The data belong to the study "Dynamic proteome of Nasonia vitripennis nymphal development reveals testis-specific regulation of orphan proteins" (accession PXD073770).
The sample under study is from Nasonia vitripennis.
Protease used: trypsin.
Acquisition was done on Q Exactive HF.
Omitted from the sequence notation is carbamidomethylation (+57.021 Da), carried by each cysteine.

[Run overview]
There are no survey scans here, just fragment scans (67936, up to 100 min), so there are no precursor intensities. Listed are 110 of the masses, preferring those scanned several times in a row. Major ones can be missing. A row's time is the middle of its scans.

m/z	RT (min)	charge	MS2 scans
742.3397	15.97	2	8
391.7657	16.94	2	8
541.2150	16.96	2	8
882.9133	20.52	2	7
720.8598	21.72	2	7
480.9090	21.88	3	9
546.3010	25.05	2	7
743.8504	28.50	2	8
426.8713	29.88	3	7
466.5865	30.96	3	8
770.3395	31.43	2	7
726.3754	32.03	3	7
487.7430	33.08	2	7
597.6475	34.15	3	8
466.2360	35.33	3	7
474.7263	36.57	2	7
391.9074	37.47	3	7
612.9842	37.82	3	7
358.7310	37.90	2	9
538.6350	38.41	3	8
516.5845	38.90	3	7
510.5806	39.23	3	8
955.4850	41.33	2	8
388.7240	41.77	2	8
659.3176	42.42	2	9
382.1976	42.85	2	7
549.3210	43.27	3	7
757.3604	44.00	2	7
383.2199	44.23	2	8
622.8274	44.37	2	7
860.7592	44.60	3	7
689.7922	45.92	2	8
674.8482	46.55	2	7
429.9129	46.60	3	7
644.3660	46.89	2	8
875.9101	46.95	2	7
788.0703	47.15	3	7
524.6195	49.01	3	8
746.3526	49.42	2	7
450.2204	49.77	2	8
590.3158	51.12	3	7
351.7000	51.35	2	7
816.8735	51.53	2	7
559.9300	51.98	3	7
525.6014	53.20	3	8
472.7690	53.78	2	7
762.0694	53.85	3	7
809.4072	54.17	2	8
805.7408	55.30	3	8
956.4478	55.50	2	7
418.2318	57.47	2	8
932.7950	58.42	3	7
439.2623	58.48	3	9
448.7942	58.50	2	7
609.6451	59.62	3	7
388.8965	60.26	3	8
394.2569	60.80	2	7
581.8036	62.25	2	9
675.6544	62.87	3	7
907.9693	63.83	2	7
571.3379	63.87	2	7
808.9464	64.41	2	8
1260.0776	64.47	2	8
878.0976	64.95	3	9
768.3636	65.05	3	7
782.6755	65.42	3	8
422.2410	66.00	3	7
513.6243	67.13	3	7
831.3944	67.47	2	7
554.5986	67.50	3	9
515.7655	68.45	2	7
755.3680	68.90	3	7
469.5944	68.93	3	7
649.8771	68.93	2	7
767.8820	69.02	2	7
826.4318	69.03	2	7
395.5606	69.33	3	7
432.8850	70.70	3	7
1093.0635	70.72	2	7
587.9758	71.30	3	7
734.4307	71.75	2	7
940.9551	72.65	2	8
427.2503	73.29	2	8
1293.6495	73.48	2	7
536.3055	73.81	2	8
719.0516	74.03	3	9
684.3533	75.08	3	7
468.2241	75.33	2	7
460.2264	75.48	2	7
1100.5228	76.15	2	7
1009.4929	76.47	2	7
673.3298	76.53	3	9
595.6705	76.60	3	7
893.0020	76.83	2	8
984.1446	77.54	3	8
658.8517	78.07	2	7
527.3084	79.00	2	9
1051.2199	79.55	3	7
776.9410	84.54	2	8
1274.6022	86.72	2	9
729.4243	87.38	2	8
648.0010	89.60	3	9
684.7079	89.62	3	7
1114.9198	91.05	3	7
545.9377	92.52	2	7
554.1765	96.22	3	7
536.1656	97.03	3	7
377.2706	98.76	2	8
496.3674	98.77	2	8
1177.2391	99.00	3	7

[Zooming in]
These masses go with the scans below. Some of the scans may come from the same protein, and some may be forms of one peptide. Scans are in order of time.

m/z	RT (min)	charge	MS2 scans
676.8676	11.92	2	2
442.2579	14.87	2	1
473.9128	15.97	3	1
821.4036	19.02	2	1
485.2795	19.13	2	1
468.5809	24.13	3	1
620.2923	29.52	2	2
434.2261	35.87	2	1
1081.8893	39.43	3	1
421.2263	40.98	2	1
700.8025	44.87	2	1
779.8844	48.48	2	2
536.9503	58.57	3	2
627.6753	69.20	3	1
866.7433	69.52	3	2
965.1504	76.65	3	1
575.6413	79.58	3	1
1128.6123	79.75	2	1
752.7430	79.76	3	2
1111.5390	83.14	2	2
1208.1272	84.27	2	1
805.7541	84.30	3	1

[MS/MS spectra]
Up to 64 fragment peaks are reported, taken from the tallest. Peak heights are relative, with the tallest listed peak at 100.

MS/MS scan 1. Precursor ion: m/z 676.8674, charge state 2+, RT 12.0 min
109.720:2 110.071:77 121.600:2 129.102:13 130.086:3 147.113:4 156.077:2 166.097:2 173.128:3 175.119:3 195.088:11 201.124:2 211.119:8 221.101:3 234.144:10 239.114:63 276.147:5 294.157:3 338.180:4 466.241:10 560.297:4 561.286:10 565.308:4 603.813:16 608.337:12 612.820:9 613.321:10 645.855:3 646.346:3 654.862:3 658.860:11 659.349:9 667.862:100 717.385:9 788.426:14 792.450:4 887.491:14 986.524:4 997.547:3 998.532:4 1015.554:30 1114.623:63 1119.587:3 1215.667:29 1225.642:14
Match: HTVQVARPTESK (confidence 99%)
Peak annotations: 110.071 imm(H) | 129.102 y1-18 | 130.086 y1-17 | 147.113 y1 | 173.128 internal-TV-28 | 201.124 internal-TV | 211.119 a2 | 221.101 b2-18 | 234.144 y2 | 239.114 b2 | 338.180 b3 | 466.241 b4 | 560.297 b10^2+ | 561.286 y5 | 565.308 b5 | 603.813 b11^2+ | 608.337 y11^2+ | 667.862 precursor-18^2+ | 717.385 y6 | 788.426 y7 | 792.450 b7 | 887.491 y8 | 997.547 y9-18 | 998.532 y9-17 | 1015.554 y9 | 1114.623 y10 | 1119.587 b10 | 1215.667 y11

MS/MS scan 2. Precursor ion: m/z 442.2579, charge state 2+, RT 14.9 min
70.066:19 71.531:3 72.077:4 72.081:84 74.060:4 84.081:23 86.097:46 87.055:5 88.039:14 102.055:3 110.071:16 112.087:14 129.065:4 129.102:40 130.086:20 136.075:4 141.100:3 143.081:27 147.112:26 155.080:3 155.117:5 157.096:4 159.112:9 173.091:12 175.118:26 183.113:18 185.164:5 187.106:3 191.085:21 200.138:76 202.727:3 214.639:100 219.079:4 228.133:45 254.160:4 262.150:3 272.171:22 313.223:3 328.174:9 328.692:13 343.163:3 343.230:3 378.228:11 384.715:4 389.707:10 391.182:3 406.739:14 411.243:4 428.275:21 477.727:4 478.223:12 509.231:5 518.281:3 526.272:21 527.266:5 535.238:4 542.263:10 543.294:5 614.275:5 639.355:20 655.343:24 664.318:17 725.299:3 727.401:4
Match: AGVIDRPR (confidence 99%)
Peak annotations: 70.066 imm(P) | 72.081 imm(V) | 86.097 imm(L/I) | 88.039 imm(D) | 112.087 imm(R-17) | 129.065 b2 | 129.102 internal-GV-28 | 157.096 internal-GV | 175.118 y1 | 200.138 a3 | 228.133 b3 | 254.160 y2-18 | 272.171 y2 | 328.692 y5^2+ | 378.228 y6^2+ | 406.739 y7^2+ | 411.243 y3-17 | 428.275 y3 | 526.272 y4-17 | 543.294 y4 | 639.355 y5-17

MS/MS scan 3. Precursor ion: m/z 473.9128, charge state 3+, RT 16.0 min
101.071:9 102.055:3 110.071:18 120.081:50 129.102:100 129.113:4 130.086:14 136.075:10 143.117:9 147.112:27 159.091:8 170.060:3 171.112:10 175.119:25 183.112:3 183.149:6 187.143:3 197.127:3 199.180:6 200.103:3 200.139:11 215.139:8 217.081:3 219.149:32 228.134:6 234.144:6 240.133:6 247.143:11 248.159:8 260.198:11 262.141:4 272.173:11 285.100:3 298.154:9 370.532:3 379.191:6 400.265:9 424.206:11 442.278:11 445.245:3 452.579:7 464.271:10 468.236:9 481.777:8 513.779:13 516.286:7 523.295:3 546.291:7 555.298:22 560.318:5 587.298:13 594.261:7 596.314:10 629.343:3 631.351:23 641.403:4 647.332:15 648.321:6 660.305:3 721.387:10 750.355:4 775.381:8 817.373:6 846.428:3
Match: FVM[+15.9949]HTM[+15.9949]QIKPR (confidence 99%)
Peak annotations: 101.071 imm(Q) | 110.071 imm(H) | 120.081 imm(F) | 129.113 imm(R) | 175.119 y1 | 219.149 a2 | 247.143 b2 | 272.173 y2 | 400.265 y3 | 445.245 y7^2+ | 452.579 precursor-64^3+ | 468.236 precursor-17^3+ | 481.777 y8-64^2+ | 513.779 y8^2+ | 555.298 y9-64^2+ | 587.298 y9^2+ | 641.403 y5

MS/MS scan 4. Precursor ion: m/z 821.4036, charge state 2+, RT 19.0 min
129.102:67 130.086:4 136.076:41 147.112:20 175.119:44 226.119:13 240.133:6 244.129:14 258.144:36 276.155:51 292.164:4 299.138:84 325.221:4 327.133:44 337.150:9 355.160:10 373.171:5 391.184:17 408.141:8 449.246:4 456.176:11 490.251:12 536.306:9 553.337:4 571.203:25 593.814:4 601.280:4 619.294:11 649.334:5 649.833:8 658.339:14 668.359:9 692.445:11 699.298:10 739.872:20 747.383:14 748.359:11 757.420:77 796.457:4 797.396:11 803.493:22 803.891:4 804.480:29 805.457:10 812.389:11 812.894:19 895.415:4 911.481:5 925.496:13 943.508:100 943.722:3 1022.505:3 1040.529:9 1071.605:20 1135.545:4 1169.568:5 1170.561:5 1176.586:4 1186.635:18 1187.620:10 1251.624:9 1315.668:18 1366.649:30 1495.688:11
Match: YYEDKPVKEVDEK (confidence 99%)
Peak annotations: 129.102 y1-18 | 130.086 y1-17 | 136.076 imm(Y) | 147.112 y1 | 244.129 internal-DK | 258.144 y2-18 | 276.155 y2 | 299.138 a2 | 325.221 internal-KPV | 327.133 b2 | 373.171 y3-18 | 391.184 y3 | 408.141 internal-YED | 456.176 b3 | 490.251 y4 | 536.306 y9^2+ | 553.337 internal-PVKEV | 571.203 b4 | 593.814 y10^2+ | 601.280 y5-18 | 619.294 y5 | 649.334 y11-18^2+ | 649.833 y11-17^2+ | 658.339 y11^2+ | 668.359 internal-PVKEVD | 699.298 b5 | 739.872 y12^2+ | 747.383 y6 | 748.359 b12^2+ | 812.389 precursor-18^2+ | 812.894 precursor-17^2+ | 895.415 b7 | 925.496 y8-18 | 943.508 y8 | 1071.605 y9 | 1186.635 y10 | 1251.624 b10 | 1315.668 y11 | 1366.649 b11 | 1495.688 b12

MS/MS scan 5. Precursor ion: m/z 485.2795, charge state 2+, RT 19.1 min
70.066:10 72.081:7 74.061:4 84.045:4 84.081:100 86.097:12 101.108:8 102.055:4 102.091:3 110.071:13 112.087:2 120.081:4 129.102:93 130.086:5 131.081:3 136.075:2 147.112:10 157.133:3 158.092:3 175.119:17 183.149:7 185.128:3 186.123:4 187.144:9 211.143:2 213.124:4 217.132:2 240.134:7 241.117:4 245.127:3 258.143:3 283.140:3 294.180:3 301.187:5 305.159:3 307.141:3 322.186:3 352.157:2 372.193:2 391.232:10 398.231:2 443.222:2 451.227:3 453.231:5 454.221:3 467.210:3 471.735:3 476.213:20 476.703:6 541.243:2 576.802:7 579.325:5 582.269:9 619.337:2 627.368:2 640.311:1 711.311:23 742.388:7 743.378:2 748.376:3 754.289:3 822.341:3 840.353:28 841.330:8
Match: KVDVHPFK (confidence 99%)
Peak annotations: 70.066 imm(P) | 72.081 imm(V) | 84.081 imm(K-17) | 101.108 a1 | 110.071 imm(H) | 120.081 imm(F) | 129.102 y1-18 | 130.086 y1-17 | 147.112 y1 | 211.143 b2-17 | 213.124 b4-17^2+ | 294.180 y2 | 391.232 y3 | 579.325 b5 | 627.368 y5 | 742.388 y6

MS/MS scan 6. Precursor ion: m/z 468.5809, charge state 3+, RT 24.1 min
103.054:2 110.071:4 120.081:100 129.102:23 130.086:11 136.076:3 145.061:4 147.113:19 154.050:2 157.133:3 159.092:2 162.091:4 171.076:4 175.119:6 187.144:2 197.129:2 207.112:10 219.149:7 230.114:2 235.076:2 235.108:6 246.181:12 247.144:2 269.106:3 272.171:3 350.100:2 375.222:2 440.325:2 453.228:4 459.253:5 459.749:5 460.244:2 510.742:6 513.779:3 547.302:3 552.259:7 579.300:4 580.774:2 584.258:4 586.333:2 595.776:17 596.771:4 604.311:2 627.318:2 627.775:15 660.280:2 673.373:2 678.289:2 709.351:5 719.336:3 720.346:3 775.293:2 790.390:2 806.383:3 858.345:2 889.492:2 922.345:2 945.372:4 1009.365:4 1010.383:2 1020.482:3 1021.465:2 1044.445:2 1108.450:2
Against scan 3, the neutral mass is about 16.00 Da lighter. Recurring here: scan 3's b2, y1, y2 and y8^2+. Moved by the same mass, divided by the ion's charge: that scan's y9^2+ to 579.300.
Match: FVMHTM[+15.9949]QIKPR (confidence 99%)
Peak annotations: 110.071 imm(H) | 120.081 imm(F) | 175.119 y1 | 219.149 a2 | 247.144 b2 | 272.171 y2 | 513.779 y8^2+ | 547.302 y9-64^2+ | 579.300 y9^2+ | 889.492 y7

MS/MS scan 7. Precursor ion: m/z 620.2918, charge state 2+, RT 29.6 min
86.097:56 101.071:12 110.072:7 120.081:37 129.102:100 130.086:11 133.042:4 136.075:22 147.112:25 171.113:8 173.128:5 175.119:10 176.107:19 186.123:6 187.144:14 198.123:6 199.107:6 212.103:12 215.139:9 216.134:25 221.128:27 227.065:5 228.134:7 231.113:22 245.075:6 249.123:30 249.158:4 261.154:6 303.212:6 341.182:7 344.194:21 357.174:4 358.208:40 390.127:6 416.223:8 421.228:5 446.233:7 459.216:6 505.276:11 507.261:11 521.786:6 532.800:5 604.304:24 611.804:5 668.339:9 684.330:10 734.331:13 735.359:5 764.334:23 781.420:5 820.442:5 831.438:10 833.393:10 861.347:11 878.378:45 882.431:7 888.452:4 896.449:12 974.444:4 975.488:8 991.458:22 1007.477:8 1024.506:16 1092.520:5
Match: FTINCGTNNAK (confidence 99%)
Peak annotations: 86.097 imm(L/I) | 120.081 imm(F) | 129.102 y1-18 | 130.086 y1-17 | 133.042 imm(C(cam)) | 147.112 y1 | 187.144 internal-TI-28 | 215.139 internal-TI | 221.128 a2 | 228.134 internal-IN | 231.113 b2-18 | 249.123 b2 | 344.194 b3-18 | 446.233 y4 | 604.304 y6 | 764.334 y7 | 861.347 y8-17 | 878.378 y8 | 991.458 y9
Apparently also in the isolation window: GGGKPESAQASGPNISCLK/3 at m/z 619.98, with 507.261 y4 | 684.330 b8 | 831.438 y7 | 975.488 y9

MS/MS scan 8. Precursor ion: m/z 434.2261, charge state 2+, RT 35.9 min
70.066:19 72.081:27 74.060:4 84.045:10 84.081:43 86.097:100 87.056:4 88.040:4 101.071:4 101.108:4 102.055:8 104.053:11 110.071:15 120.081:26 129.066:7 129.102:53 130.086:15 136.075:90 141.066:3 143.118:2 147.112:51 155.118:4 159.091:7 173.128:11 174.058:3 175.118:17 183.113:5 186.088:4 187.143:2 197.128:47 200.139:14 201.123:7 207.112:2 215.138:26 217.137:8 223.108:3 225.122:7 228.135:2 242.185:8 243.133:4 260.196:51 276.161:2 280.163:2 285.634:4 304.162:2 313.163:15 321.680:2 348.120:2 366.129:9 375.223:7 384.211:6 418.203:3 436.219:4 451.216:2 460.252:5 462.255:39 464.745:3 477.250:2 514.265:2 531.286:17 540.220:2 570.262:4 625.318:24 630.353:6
Match: ELYSDLK (confidence 99%)
Peak annotations: 84.045 imm(E-18) | 84.081 imm(K-17) | 86.097 imm(L/I) | 88.040 imm(D) | 101.108 imm(K) | 102.055 a1 | 129.102 y1-18 | 130.086 y1-17 | 136.075 imm(Y) | 147.112 y1 | 215.138 a2 | 225.122 b2-18 | 242.185 y2-18 | 243.133 b2 | 260.196 y2 | 313.163 y5^2+ | 348.120 internal-YSD-18 | 366.129 internal-YSD | 375.223 y3 | 462.255 y4 | 625.318 y5

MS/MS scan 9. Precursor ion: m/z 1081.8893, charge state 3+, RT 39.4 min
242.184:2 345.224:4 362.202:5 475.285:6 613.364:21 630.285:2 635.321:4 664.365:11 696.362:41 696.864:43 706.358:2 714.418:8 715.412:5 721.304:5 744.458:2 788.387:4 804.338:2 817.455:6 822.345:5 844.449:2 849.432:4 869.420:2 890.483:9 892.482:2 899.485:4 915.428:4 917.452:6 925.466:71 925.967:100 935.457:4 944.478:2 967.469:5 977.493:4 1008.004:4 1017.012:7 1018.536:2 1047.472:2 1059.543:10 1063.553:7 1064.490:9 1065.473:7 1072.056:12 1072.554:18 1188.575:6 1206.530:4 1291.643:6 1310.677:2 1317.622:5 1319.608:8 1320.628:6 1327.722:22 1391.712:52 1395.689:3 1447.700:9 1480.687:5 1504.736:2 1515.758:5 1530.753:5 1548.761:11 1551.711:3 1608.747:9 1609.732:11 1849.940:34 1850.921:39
Match: no peptide assigned
Part of the spectrum fits: IRTEMSETEEIKTPLQQK/2 at m/z 1081.06, with 613.364 y5 | 714.418 y6 | 1206.530 b10 | 1319.608 b11 | 1447.700 b12 | 1548.761 b13

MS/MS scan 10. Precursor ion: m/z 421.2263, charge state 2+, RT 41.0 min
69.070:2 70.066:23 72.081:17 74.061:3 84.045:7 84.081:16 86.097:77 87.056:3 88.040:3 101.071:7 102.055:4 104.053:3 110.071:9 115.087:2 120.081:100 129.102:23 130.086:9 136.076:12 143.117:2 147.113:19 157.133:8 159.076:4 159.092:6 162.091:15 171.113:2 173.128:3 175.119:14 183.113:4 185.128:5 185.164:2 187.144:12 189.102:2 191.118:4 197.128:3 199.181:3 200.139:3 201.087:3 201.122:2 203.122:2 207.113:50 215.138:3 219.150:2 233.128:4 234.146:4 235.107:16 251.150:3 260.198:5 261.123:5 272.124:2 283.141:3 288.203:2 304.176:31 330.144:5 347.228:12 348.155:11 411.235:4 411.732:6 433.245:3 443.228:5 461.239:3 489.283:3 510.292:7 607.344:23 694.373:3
Match: FSPYSIK (confidence 99%)
Peak annotations: 70.066 imm(P) | 84.081 imm(K-17) | 86.097 imm(L/I) | 120.081 imm(F) | 129.102 y1-18 | 130.086 y1-17 | 136.076 imm(Y) | 147.113 y1 | 173.128 internal-SI-28 | 183.113 internal-SI-18 | 201.122 internal-SI | 207.113 a2 | 233.128 internal-PY-28 | 235.107 b2 | 260.198 y2 | 261.123 internal-PY | 304.176 y5^2+ | 330.144 internal-SPY-18 | 347.228 y3 | 348.155 internal-SPY | 461.239 internal-PYSI | 510.292 y4 | 607.344 y5 | 694.373 y6

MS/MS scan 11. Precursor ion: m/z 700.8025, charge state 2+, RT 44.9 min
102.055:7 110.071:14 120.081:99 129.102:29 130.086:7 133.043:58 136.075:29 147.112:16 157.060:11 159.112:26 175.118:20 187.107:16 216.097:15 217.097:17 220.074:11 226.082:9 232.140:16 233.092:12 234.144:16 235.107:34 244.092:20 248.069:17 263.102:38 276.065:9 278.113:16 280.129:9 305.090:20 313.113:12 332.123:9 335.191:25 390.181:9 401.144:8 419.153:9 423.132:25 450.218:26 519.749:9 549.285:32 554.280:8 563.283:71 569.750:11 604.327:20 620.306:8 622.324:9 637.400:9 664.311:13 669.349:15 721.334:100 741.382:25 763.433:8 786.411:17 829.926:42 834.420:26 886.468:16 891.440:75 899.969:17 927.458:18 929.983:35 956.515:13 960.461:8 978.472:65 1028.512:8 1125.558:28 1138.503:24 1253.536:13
Match: FDCSGLGDVDTSK (confidence 99%)
Peak annotations: 120.081 imm(F) | 129.102 y1-18 | 130.086 y1-17 | 133.043 imm(C(cam)) | 147.112 y1 | 220.074 internal-CS-28 | 234.144 y2 | 235.107 a2 | 248.069 internal-CS | 263.102 b2 | 276.065 internal-DC | 305.090 internal-CSG | 335.191 y3 | 423.132 b3 | 450.218 y4 | 549.285 y5 | 569.750 y11^2+ | 664.311 y6 | 721.334 y7 | 834.420 y8 | 891.440 y9 | 960.461 y10-18 | 978.472 y10 | 1138.503 y11 | 1253.536 y12

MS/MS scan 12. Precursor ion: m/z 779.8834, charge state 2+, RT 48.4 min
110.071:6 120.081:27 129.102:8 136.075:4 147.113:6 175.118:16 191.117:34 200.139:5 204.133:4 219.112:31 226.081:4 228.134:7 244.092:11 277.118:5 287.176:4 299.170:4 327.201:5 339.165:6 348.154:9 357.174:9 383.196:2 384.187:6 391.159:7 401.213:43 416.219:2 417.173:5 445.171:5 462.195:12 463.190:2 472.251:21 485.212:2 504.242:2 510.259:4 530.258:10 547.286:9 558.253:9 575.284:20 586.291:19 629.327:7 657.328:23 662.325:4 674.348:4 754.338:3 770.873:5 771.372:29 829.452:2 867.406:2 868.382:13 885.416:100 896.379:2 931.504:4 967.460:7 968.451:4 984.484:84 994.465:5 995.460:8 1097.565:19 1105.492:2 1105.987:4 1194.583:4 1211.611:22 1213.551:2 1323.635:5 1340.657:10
Match: AFENLVNNANAPER (confidence 99%)
Peak annotations: 120.081 imm(F) | 175.118 y1 | 191.117 a2 | 200.139 internal-NL-28 | 219.112 b2 | 226.081 internal-EN-18 | 228.134 internal-NL | 244.092 internal-EN | 277.118 internal-FE | 327.201 internal-NLV | 339.165 internal-ENL-18 | 348.154 b3 | 357.174 internal-ENL | 384.187 y3-17 | 391.159 internal-FEN | 401.213 y3 | 445.171 b4-17 | 462.195 b4 | 472.251 y4 | 504.242 internal-FENL | 547.286 a5 | 558.253 b5-17 | 575.284 b5 | 586.291 y5 | 657.328 y6 | 674.348 b6 | 754.338 y7-17 | 770.873 precursor-18^2+ | 771.372 y7 | 867.406 y8-18 | 868.382 y8-17 | 885.416 y8 | 967.460 y9-17 | 984.484 y9 | 1097.565 y10 | 1194.583 y11-17 | 1211.611 y11 | 1323.635 y12-17 | 1340.657 y12

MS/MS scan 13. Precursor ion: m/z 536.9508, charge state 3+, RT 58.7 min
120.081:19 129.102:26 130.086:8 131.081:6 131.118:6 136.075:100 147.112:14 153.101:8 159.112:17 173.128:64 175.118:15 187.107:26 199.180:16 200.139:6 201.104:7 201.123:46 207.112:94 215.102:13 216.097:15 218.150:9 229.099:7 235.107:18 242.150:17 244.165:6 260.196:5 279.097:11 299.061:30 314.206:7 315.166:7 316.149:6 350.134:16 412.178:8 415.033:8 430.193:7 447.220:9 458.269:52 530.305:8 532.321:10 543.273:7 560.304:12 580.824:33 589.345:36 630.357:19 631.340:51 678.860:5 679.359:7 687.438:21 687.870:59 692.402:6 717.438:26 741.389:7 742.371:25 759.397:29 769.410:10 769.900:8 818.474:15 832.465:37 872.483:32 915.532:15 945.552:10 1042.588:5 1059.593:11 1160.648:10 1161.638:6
Match: AYDVTNIDKGPIFR (confidence 99%)
Peak annotations: 120.081 imm(F) | 136.075 imm(Y) | 175.118 y1 | 187.107 internal-DV-28 | 207.112 a2 | 215.102 internal-DV | 216.097 internal-TN | 235.107 b2 | 279.097 internal-YD | 315.166 internal-VTN | 316.149 internal-DVT | 350.134 b3 | 430.193 internal-DVTN | 530.305 y9^2+ | 532.321 y4 | 580.824 y10^2+ | 589.345 y5 | 630.357 y11^2+ | 678.860 y12-18^2+ | 679.359 y12-17^2+ | 687.870 y12^2+ | 717.438 y6 | 832.465 y7 | 945.552 y8 | 1059.593 y9 | 1160.648 y10
Apparently also in the isolation window: SLLQALNDAK/2 at m/z 536.80, with 147.112 y1 | 201.123 b2 | 218.150 y2 | 314.206 b3 | 447.220 y4 | 560.304 y5 | 631.340 y6 | 759.397 y7 | 872.483 y8

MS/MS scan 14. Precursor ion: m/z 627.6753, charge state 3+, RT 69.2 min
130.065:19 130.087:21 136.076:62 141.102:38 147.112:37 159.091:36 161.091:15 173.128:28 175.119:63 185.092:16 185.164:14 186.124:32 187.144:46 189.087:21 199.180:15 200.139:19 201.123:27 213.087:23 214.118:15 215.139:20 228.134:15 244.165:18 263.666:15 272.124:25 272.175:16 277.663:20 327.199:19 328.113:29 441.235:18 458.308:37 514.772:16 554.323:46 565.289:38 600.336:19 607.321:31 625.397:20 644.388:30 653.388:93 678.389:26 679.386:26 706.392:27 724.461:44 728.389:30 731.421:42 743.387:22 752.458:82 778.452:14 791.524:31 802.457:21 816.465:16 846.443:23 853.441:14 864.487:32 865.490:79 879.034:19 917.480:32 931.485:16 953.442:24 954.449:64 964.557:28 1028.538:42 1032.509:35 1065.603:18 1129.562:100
Match: RHFIVVPDDASWAVLR (confidence 99%)
Peak annotations: 159.091 imm(W) | 175.119 y1 | 277.663 b4^2+ | 327.199 b5^2+ | 328.113 internal-PDD | 441.235 b3 | 458.308 y4 | 554.323 b4 | 565.289 y10^2+ | 625.397 a5 | 644.388 y5 | 653.388 b5 | 724.461 a6 | 731.421 y6 | 752.458 b6 | 802.457 y7 | 917.480 y8 | 1032.509 y9 | 1129.562 y10

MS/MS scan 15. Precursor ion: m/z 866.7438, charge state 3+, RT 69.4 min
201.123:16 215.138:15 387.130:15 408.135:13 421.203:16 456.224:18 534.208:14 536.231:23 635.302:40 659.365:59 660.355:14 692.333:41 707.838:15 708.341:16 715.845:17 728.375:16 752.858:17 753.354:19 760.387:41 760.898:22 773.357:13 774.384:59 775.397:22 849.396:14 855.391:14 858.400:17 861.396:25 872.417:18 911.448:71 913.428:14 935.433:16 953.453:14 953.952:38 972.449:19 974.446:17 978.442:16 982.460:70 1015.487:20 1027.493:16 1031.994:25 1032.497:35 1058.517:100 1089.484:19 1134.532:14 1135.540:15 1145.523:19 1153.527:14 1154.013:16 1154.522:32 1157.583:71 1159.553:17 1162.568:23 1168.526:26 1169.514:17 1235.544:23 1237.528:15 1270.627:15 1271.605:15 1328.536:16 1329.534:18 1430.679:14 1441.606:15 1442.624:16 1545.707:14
Match: KYEDVGPTYDCIVFHDGQIWR (confidence 99%)
Peak annotations: 408.135 internal-YED | 421.203 b3 | 456.224 y7^2+ | 536.231 b4 | 635.302 b5 | 659.365 y5 | 692.333 b6 | 715.845 y11^2+ | 773.357 y12^2+ | 774.384 y6 | 872.417 b8-18 | 911.448 y7 | 953.952 y15^2+ | 982.460 y16^2+ | 1031.994 y17^2+ | 1032.497 y17^2+ isotope | 1058.517 y8 | 1089.484 y18^2+ | 1145.523 y19-17^2+ | 1154.013 y19^2+ | 1154.522 y19^2+ isotope | 1157.583 y9 | 1168.526 b10 | 1235.544 y20^2+ | 1328.536 b11 | 1329.534 b11 isotope | 1430.679 y11 | 1441.606 b12 | 1545.707 y12

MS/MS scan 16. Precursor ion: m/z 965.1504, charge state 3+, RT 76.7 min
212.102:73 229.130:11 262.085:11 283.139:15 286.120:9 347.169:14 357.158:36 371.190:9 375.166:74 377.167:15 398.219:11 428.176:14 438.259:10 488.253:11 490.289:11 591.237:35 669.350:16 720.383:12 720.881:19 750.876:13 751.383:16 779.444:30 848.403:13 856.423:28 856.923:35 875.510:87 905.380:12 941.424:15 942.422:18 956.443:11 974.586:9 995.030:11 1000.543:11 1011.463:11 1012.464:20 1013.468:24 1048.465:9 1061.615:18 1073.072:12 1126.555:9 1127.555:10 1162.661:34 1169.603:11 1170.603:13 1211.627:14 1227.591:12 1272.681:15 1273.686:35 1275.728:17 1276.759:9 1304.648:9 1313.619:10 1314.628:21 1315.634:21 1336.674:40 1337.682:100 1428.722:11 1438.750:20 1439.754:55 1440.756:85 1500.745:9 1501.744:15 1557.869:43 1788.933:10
Match: GPMADGGYGVTVCAPGGAITSVPNFTLRK (confidence 90%)
Peak annotations: 212.102 internal-PGG | 283.139 internal-APGG | 286.120 b3 | 357.158 b4 | 438.259 y7^2+ | 779.444 y15^2+ | 875.510 y7 | 905.380 b10 | 974.586 y8 | 995.030 y19^2+ | 1061.615 y9 | 1073.072 y21^2+ | 1162.661 y10 | 1211.627 y24^2+ | 1275.728 y11 | 1304.648 y26^2+ | 1557.869 y15 | 1788.933 y17
Apparently also in the isolation window: TDPNYPAGFM[+15.9949]DVITIEK/2 at m/z 963.96, with 428.176 b4 | 490.289 y4 | 591.237 b5 | 1336.674 y12

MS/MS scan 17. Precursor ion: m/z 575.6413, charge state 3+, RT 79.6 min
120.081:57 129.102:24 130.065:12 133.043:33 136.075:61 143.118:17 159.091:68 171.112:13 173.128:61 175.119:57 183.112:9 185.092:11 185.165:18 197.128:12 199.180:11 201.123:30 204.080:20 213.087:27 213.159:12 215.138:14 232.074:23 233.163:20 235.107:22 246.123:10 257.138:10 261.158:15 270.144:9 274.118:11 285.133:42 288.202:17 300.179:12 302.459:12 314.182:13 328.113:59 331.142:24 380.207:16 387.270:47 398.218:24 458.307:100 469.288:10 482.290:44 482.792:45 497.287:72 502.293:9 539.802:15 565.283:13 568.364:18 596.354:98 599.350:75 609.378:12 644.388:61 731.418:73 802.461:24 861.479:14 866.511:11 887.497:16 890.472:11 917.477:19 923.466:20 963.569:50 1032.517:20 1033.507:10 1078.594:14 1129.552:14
Against scan 14, this peptide measures about 156.10 Da lighter. The peaks in common include that scan's y4, y5, y6, y7, y8, y9, y10 and y10^2+. Shifted by that mass: scan 14's b3 to 285.133 (b2 here), b4 to 398.218 (b3 here), b5 to 497.287 (b4 here), b6 to 596.354 (b5 here).
Match: HFIVVPDDASWAVLR (confidence 99%)
Peak annotations: 120.081 imm(F) | 143.118 internal-AV-28 | 159.091 imm(W) | 171.112 internal-AV | 175.119 y1 | 185.092 internal-PD-28 | 185.165 internal-IV-28 | 197.128 internal-VP | 213.087 internal-PD | 213.159 internal-IV | 233.163 internal-FI-28 | 246.123 internal-SW-28 | 257.138 a2 | 261.158 internal-FI | 274.118 internal-SW | 285.133 b2 | 288.202 y2 | 314.182 y5-17^2+ | 328.113 internal-PDD | 380.207 b3-18 | 387.270 y3 | 398.218 b3 | 458.307 y4 | 469.288 a4 | 497.287 b4 | 565.283 y10^2+ | 596.354 b5 | 644.388 y5 | 731.418 y6 | 802.461 y7 | 917.477 y8 | 923.466 b8 | 1032.517 y9 | 1129.552 y10

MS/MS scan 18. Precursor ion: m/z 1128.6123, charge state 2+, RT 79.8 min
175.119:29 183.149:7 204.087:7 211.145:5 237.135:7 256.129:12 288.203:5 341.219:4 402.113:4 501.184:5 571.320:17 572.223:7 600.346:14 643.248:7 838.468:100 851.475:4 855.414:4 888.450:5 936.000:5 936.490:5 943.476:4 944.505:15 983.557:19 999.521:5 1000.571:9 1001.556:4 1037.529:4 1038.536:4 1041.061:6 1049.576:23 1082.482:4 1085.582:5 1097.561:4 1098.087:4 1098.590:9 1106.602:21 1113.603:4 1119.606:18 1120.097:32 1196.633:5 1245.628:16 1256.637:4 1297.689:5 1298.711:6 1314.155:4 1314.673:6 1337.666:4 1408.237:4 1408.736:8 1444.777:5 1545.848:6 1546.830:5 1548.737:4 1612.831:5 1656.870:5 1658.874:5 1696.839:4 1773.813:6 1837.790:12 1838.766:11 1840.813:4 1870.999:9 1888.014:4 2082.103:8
Match: SAPLPDLTFTNVPFRPNTIR (confidence 90%)
Peak annotations: 175.119 y1 | 183.149 internal-PL-28 | 211.145 internal-PL | 256.129 b3 | 288.203 y2 | 600.346 y5 | 838.468 y14^2+ | 936.000 y16-17^2+ | 944.505 y16^2+ | 1000.571 y8 | 1041.061 y18-17^2+ | 1049.576 y18^2+ | 1119.606 precursor-18^2+ | 1120.097 precursor-17^2+ | 1444.777 y12-17 | 1656.870 b15 | 1888.014 y16 | 2082.103 b19

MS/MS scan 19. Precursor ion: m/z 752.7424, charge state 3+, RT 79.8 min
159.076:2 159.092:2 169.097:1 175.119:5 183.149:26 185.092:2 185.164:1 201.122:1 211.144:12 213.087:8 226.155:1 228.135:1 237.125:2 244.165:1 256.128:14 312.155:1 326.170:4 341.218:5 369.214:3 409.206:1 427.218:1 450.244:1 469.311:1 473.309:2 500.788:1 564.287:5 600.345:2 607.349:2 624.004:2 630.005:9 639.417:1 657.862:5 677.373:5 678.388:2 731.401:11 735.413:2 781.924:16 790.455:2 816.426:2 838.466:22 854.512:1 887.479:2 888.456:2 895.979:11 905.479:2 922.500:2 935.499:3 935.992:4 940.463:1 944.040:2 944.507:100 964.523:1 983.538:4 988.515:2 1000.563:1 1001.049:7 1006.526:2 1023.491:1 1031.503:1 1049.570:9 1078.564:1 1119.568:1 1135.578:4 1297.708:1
Same neutral mass as scan 18, in a different charge state and at about the same time. The peaks in common include that scan's b3, y1, y5, y8, y14^2+, y16^2+ and y18^2+.
Match: SAPLPDLTFTNVPFRPNTIR (confidence 99%)
Peak annotations: 159.076 b2 | 169.097 internal-AP | 175.119 y1 | 183.149 internal-PL-28 | 185.092 internal-PD-28 | 211.144 internal-PL | 213.087 internal-PD | 228.135 a3 | 256.128 b3 | 326.170 internal-LPD | 341.218 a4 | 369.214 b4 | 427.218 internal-PDLT | 500.788 y8^2+ | 600.345 y5 | 607.349 y10^2+ | 657.862 y11^2+ | 731.401 y12^2+ | 781.924 y13^2+ | 838.466 y14^2+ | 895.979 y15^2+ | 935.499 y16-18^2+ | 935.992 y16-17^2+ | 944.507 y16^2+ | 983.538 y8-17 | 1000.563 y8 | 1001.049 y17^2+ | 1049.570 y18^2+ | 1297.708 y11-17

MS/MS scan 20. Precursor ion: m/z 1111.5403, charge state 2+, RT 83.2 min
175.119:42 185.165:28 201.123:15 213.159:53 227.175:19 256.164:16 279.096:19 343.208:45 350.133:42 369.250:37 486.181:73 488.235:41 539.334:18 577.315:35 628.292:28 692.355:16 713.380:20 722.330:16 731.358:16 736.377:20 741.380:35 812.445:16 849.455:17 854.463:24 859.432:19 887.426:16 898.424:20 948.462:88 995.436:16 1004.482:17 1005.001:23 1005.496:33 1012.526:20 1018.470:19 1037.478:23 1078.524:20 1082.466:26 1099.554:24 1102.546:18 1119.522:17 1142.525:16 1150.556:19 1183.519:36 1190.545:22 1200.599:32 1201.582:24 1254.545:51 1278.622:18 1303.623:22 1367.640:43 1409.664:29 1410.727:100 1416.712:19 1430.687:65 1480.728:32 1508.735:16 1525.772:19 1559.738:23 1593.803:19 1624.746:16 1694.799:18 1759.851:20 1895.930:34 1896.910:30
Match: AEDAAGLLLLATSTGDAEM[+15.9949]VEK selected as M+1 (confidence 90%)
Peak annotations: 628.292 b7 | 713.380 a8 | 722.330 y6 | 741.380 b8 | 854.463 b9 | 995.436 y9 | 1018.470 y10-64 | 1082.466 y10 | 1102.546 precursor-17^2+ | 1119.522 y11-64 | 1183.519 y11 | 1254.545 y12 | 1367.640 y13 | 1480.728 y14 | 1593.803 y15

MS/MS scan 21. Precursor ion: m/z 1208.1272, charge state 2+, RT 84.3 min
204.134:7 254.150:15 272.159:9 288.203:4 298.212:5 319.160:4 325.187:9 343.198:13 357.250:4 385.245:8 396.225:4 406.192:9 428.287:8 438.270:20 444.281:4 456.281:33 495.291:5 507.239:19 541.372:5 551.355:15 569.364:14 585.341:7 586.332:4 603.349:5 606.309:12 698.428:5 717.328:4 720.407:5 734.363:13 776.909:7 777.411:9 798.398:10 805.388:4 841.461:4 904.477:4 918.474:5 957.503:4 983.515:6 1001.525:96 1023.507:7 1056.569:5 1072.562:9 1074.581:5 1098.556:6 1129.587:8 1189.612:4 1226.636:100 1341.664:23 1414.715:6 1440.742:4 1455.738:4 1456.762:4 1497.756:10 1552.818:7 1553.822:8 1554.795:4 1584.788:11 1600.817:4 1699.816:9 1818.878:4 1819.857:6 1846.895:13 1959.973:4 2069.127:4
Match: GTIIAIFDSGVDPGAPGLQVTSDGK (confidence 99%)
Peak annotations: 204.134 y2 | 254.150 b3-18 | 272.159 b3 | 298.212 internal-IIA | 319.160 y3 | 357.250 a4 | 385.245 b4 | 396.225 internal-PGLQ | 406.192 y4 | 428.287 a5 | 438.270 b5-18 | 456.281 b5 | 495.291 internal-PGLQV | 507.239 y5 | 541.372 a6 | 551.355 b6-18 | 569.364 b6 | 606.309 y6 | 698.428 b7-18 | 734.363 y7 | 904.477 y9 | 957.503 b10-18 | 983.515 y10-18 | 1001.525 y10 | 1056.569 b11-18 | 1072.562 y11 | 1074.581 b11 | 1129.587 y12 | 1189.612 b12 | 1226.636 y13 | 1341.664 y14 | 1414.715 b15 | 1440.742 y15 | 1497.756 y16 | 1584.788 y17 | 1699.816 y18 | 1846.895 y19 | 1959.973 y20

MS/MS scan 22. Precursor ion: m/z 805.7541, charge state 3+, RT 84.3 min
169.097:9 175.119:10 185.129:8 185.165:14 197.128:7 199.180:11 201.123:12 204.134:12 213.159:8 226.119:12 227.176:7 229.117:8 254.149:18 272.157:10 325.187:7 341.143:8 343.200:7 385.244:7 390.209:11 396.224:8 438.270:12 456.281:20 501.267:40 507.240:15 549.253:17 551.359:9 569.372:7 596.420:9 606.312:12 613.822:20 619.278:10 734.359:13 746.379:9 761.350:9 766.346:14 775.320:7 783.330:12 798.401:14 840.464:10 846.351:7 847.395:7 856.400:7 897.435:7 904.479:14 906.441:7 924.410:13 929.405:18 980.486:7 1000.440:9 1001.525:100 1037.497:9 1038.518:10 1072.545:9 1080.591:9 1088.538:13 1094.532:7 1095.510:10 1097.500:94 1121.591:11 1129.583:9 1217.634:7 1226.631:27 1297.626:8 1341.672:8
The same neutral mass as scan 21, at another charge and at about the same time. Shared peaks include scan 21's y2, y5, y6, y9, y10, y12, y13 and y14.
Match: GTIIAIFDSGVDPGAPGLQVTSDGK (confidence 99%)
Peak annotations: 169.097 internal-AP | 185.129 internal-IA | 199.180 internal-II-28 | 201.123 internal-VT | 204.134 y2 | 226.119 internal-PGA | 227.176 internal-II | 254.149 b3-18 | 272.157 b3 | 341.143 internal-DPGA | 385.244 b4 | 396.224 internal-PGLQ | 438.270 b5-18 | 456.281 b5 | 501.267 y10^2+ | 507.240 y5 | 551.359 b6-18 | 606.312 y6 | 613.822 y13^2+ | 904.479 y9 | 980.486 y20^2+ | 1001.525 y10 | 1129.583 y12 | 1226.631 y13 | 1341.672 y14

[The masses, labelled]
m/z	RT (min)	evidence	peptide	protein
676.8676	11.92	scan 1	HTVQVARPTESK	Tripeptidyl-peptidase 2 (A0A7M7IQV3)
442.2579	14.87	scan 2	AGVIDRPR	Tripeptidyl-peptidase 2 (A0A7M7IQV3)
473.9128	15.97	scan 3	FVM[+15.9949]HTM[+15.9949]QIKPR	Tripeptidyl-peptidase 2 (A0A7M7IQV3)
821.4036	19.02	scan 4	YYEDKPVKEVDEK	Tripeptidyl-peptidase 2 (A0A7M7IQV3)
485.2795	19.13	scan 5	KVDVHPFK	Tripeptidyl-peptidase 2 (A0A7M7IQV3)
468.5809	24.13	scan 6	FVMHTM[+15.9949]QIKPR	Tripeptidyl-peptidase 2 (A0A7M7IQV3)
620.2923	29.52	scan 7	FTINCGTNNAK	Tripeptidyl-peptidase 2 (A0A7M7IQV3)
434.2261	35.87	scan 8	ELYSDLK	Tripeptidyl-peptidase 2 (A0A7M7IQV3)
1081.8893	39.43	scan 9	no label	-
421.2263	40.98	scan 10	FSPYSIK	Tripeptidyl-peptidase 2 (A0A7M7IQV3)
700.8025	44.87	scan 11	FDCSGLGDVDTSK	Tripeptidyl-peptidase 2 (A0A7M7IQV3)
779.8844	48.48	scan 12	AFENLVNNANAPER	Tripeptidyl-peptidase 2 (A0A7M7IQV3)
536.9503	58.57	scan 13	AYDVTNIDKGPIFR	Tripeptidyl-peptidase 2 (A0A7M7IQV3)
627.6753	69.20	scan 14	RHFIVVPDDASWAVLR	Tripeptidyl-peptidase 2 (A0A7M7IQV3)
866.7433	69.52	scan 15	KYEDVGPTYDCIVFHDGQIWR	Tripeptidyl-peptidase 2 (A0A7M7IQV3)
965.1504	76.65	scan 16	GPMADGGYGVTVCAPGGAITSVPNFTLRK	Tripeptidyl-peptidase 2 (A0A7M7IQV3)
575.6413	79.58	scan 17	HFIVVPDDASWAVLR	Tripeptidyl-peptidase 2 (A0A7M7IQV3)
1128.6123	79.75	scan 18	SAPLPDLTFTNVPFRPNTIR	Tripeptidyl-peptidase 2 (A0A7M7IQV3)
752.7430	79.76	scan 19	SAPLPDLTFTNVPFRPNTIR	Tripeptidyl-peptidase 2 (A0A7M7IQV3)
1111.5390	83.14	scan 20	AEDAAGLLLLATSTGDAEM[+15.9949]VEK selected as M+1	Coatomer subunit beta' (A0A7M7PV02)
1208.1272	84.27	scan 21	GTIIAIFDSGVDPGAPGLQVTSDGK	Tripeptidyl-peptidase 2 (A0A7M7IQV3)
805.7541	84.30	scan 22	GTIIAIFDSGVDPGAPGLQVTSDGK	Tripeptidyl-peptidase 2 (A0A7M7IQV3)

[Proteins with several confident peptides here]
- Scans 1, 2, 3, 4, 5, 6, 7, 8, 10, 11, 12, 13, 14, 15, 16, 17, 18, 19, 21 and 22: 17 peptides of Tripeptidyl-peptidase 2 (100122357, A0A7M7IQV3). These scans cover residues 37-61, 68-80, 188-208, 417-445, 477-483, 511-524, 528-538, 544-551, 623-636, 650-685, 697-707, 801-812, 994-1001, 1060-1066 and 1228-1240 of its 1272 residues.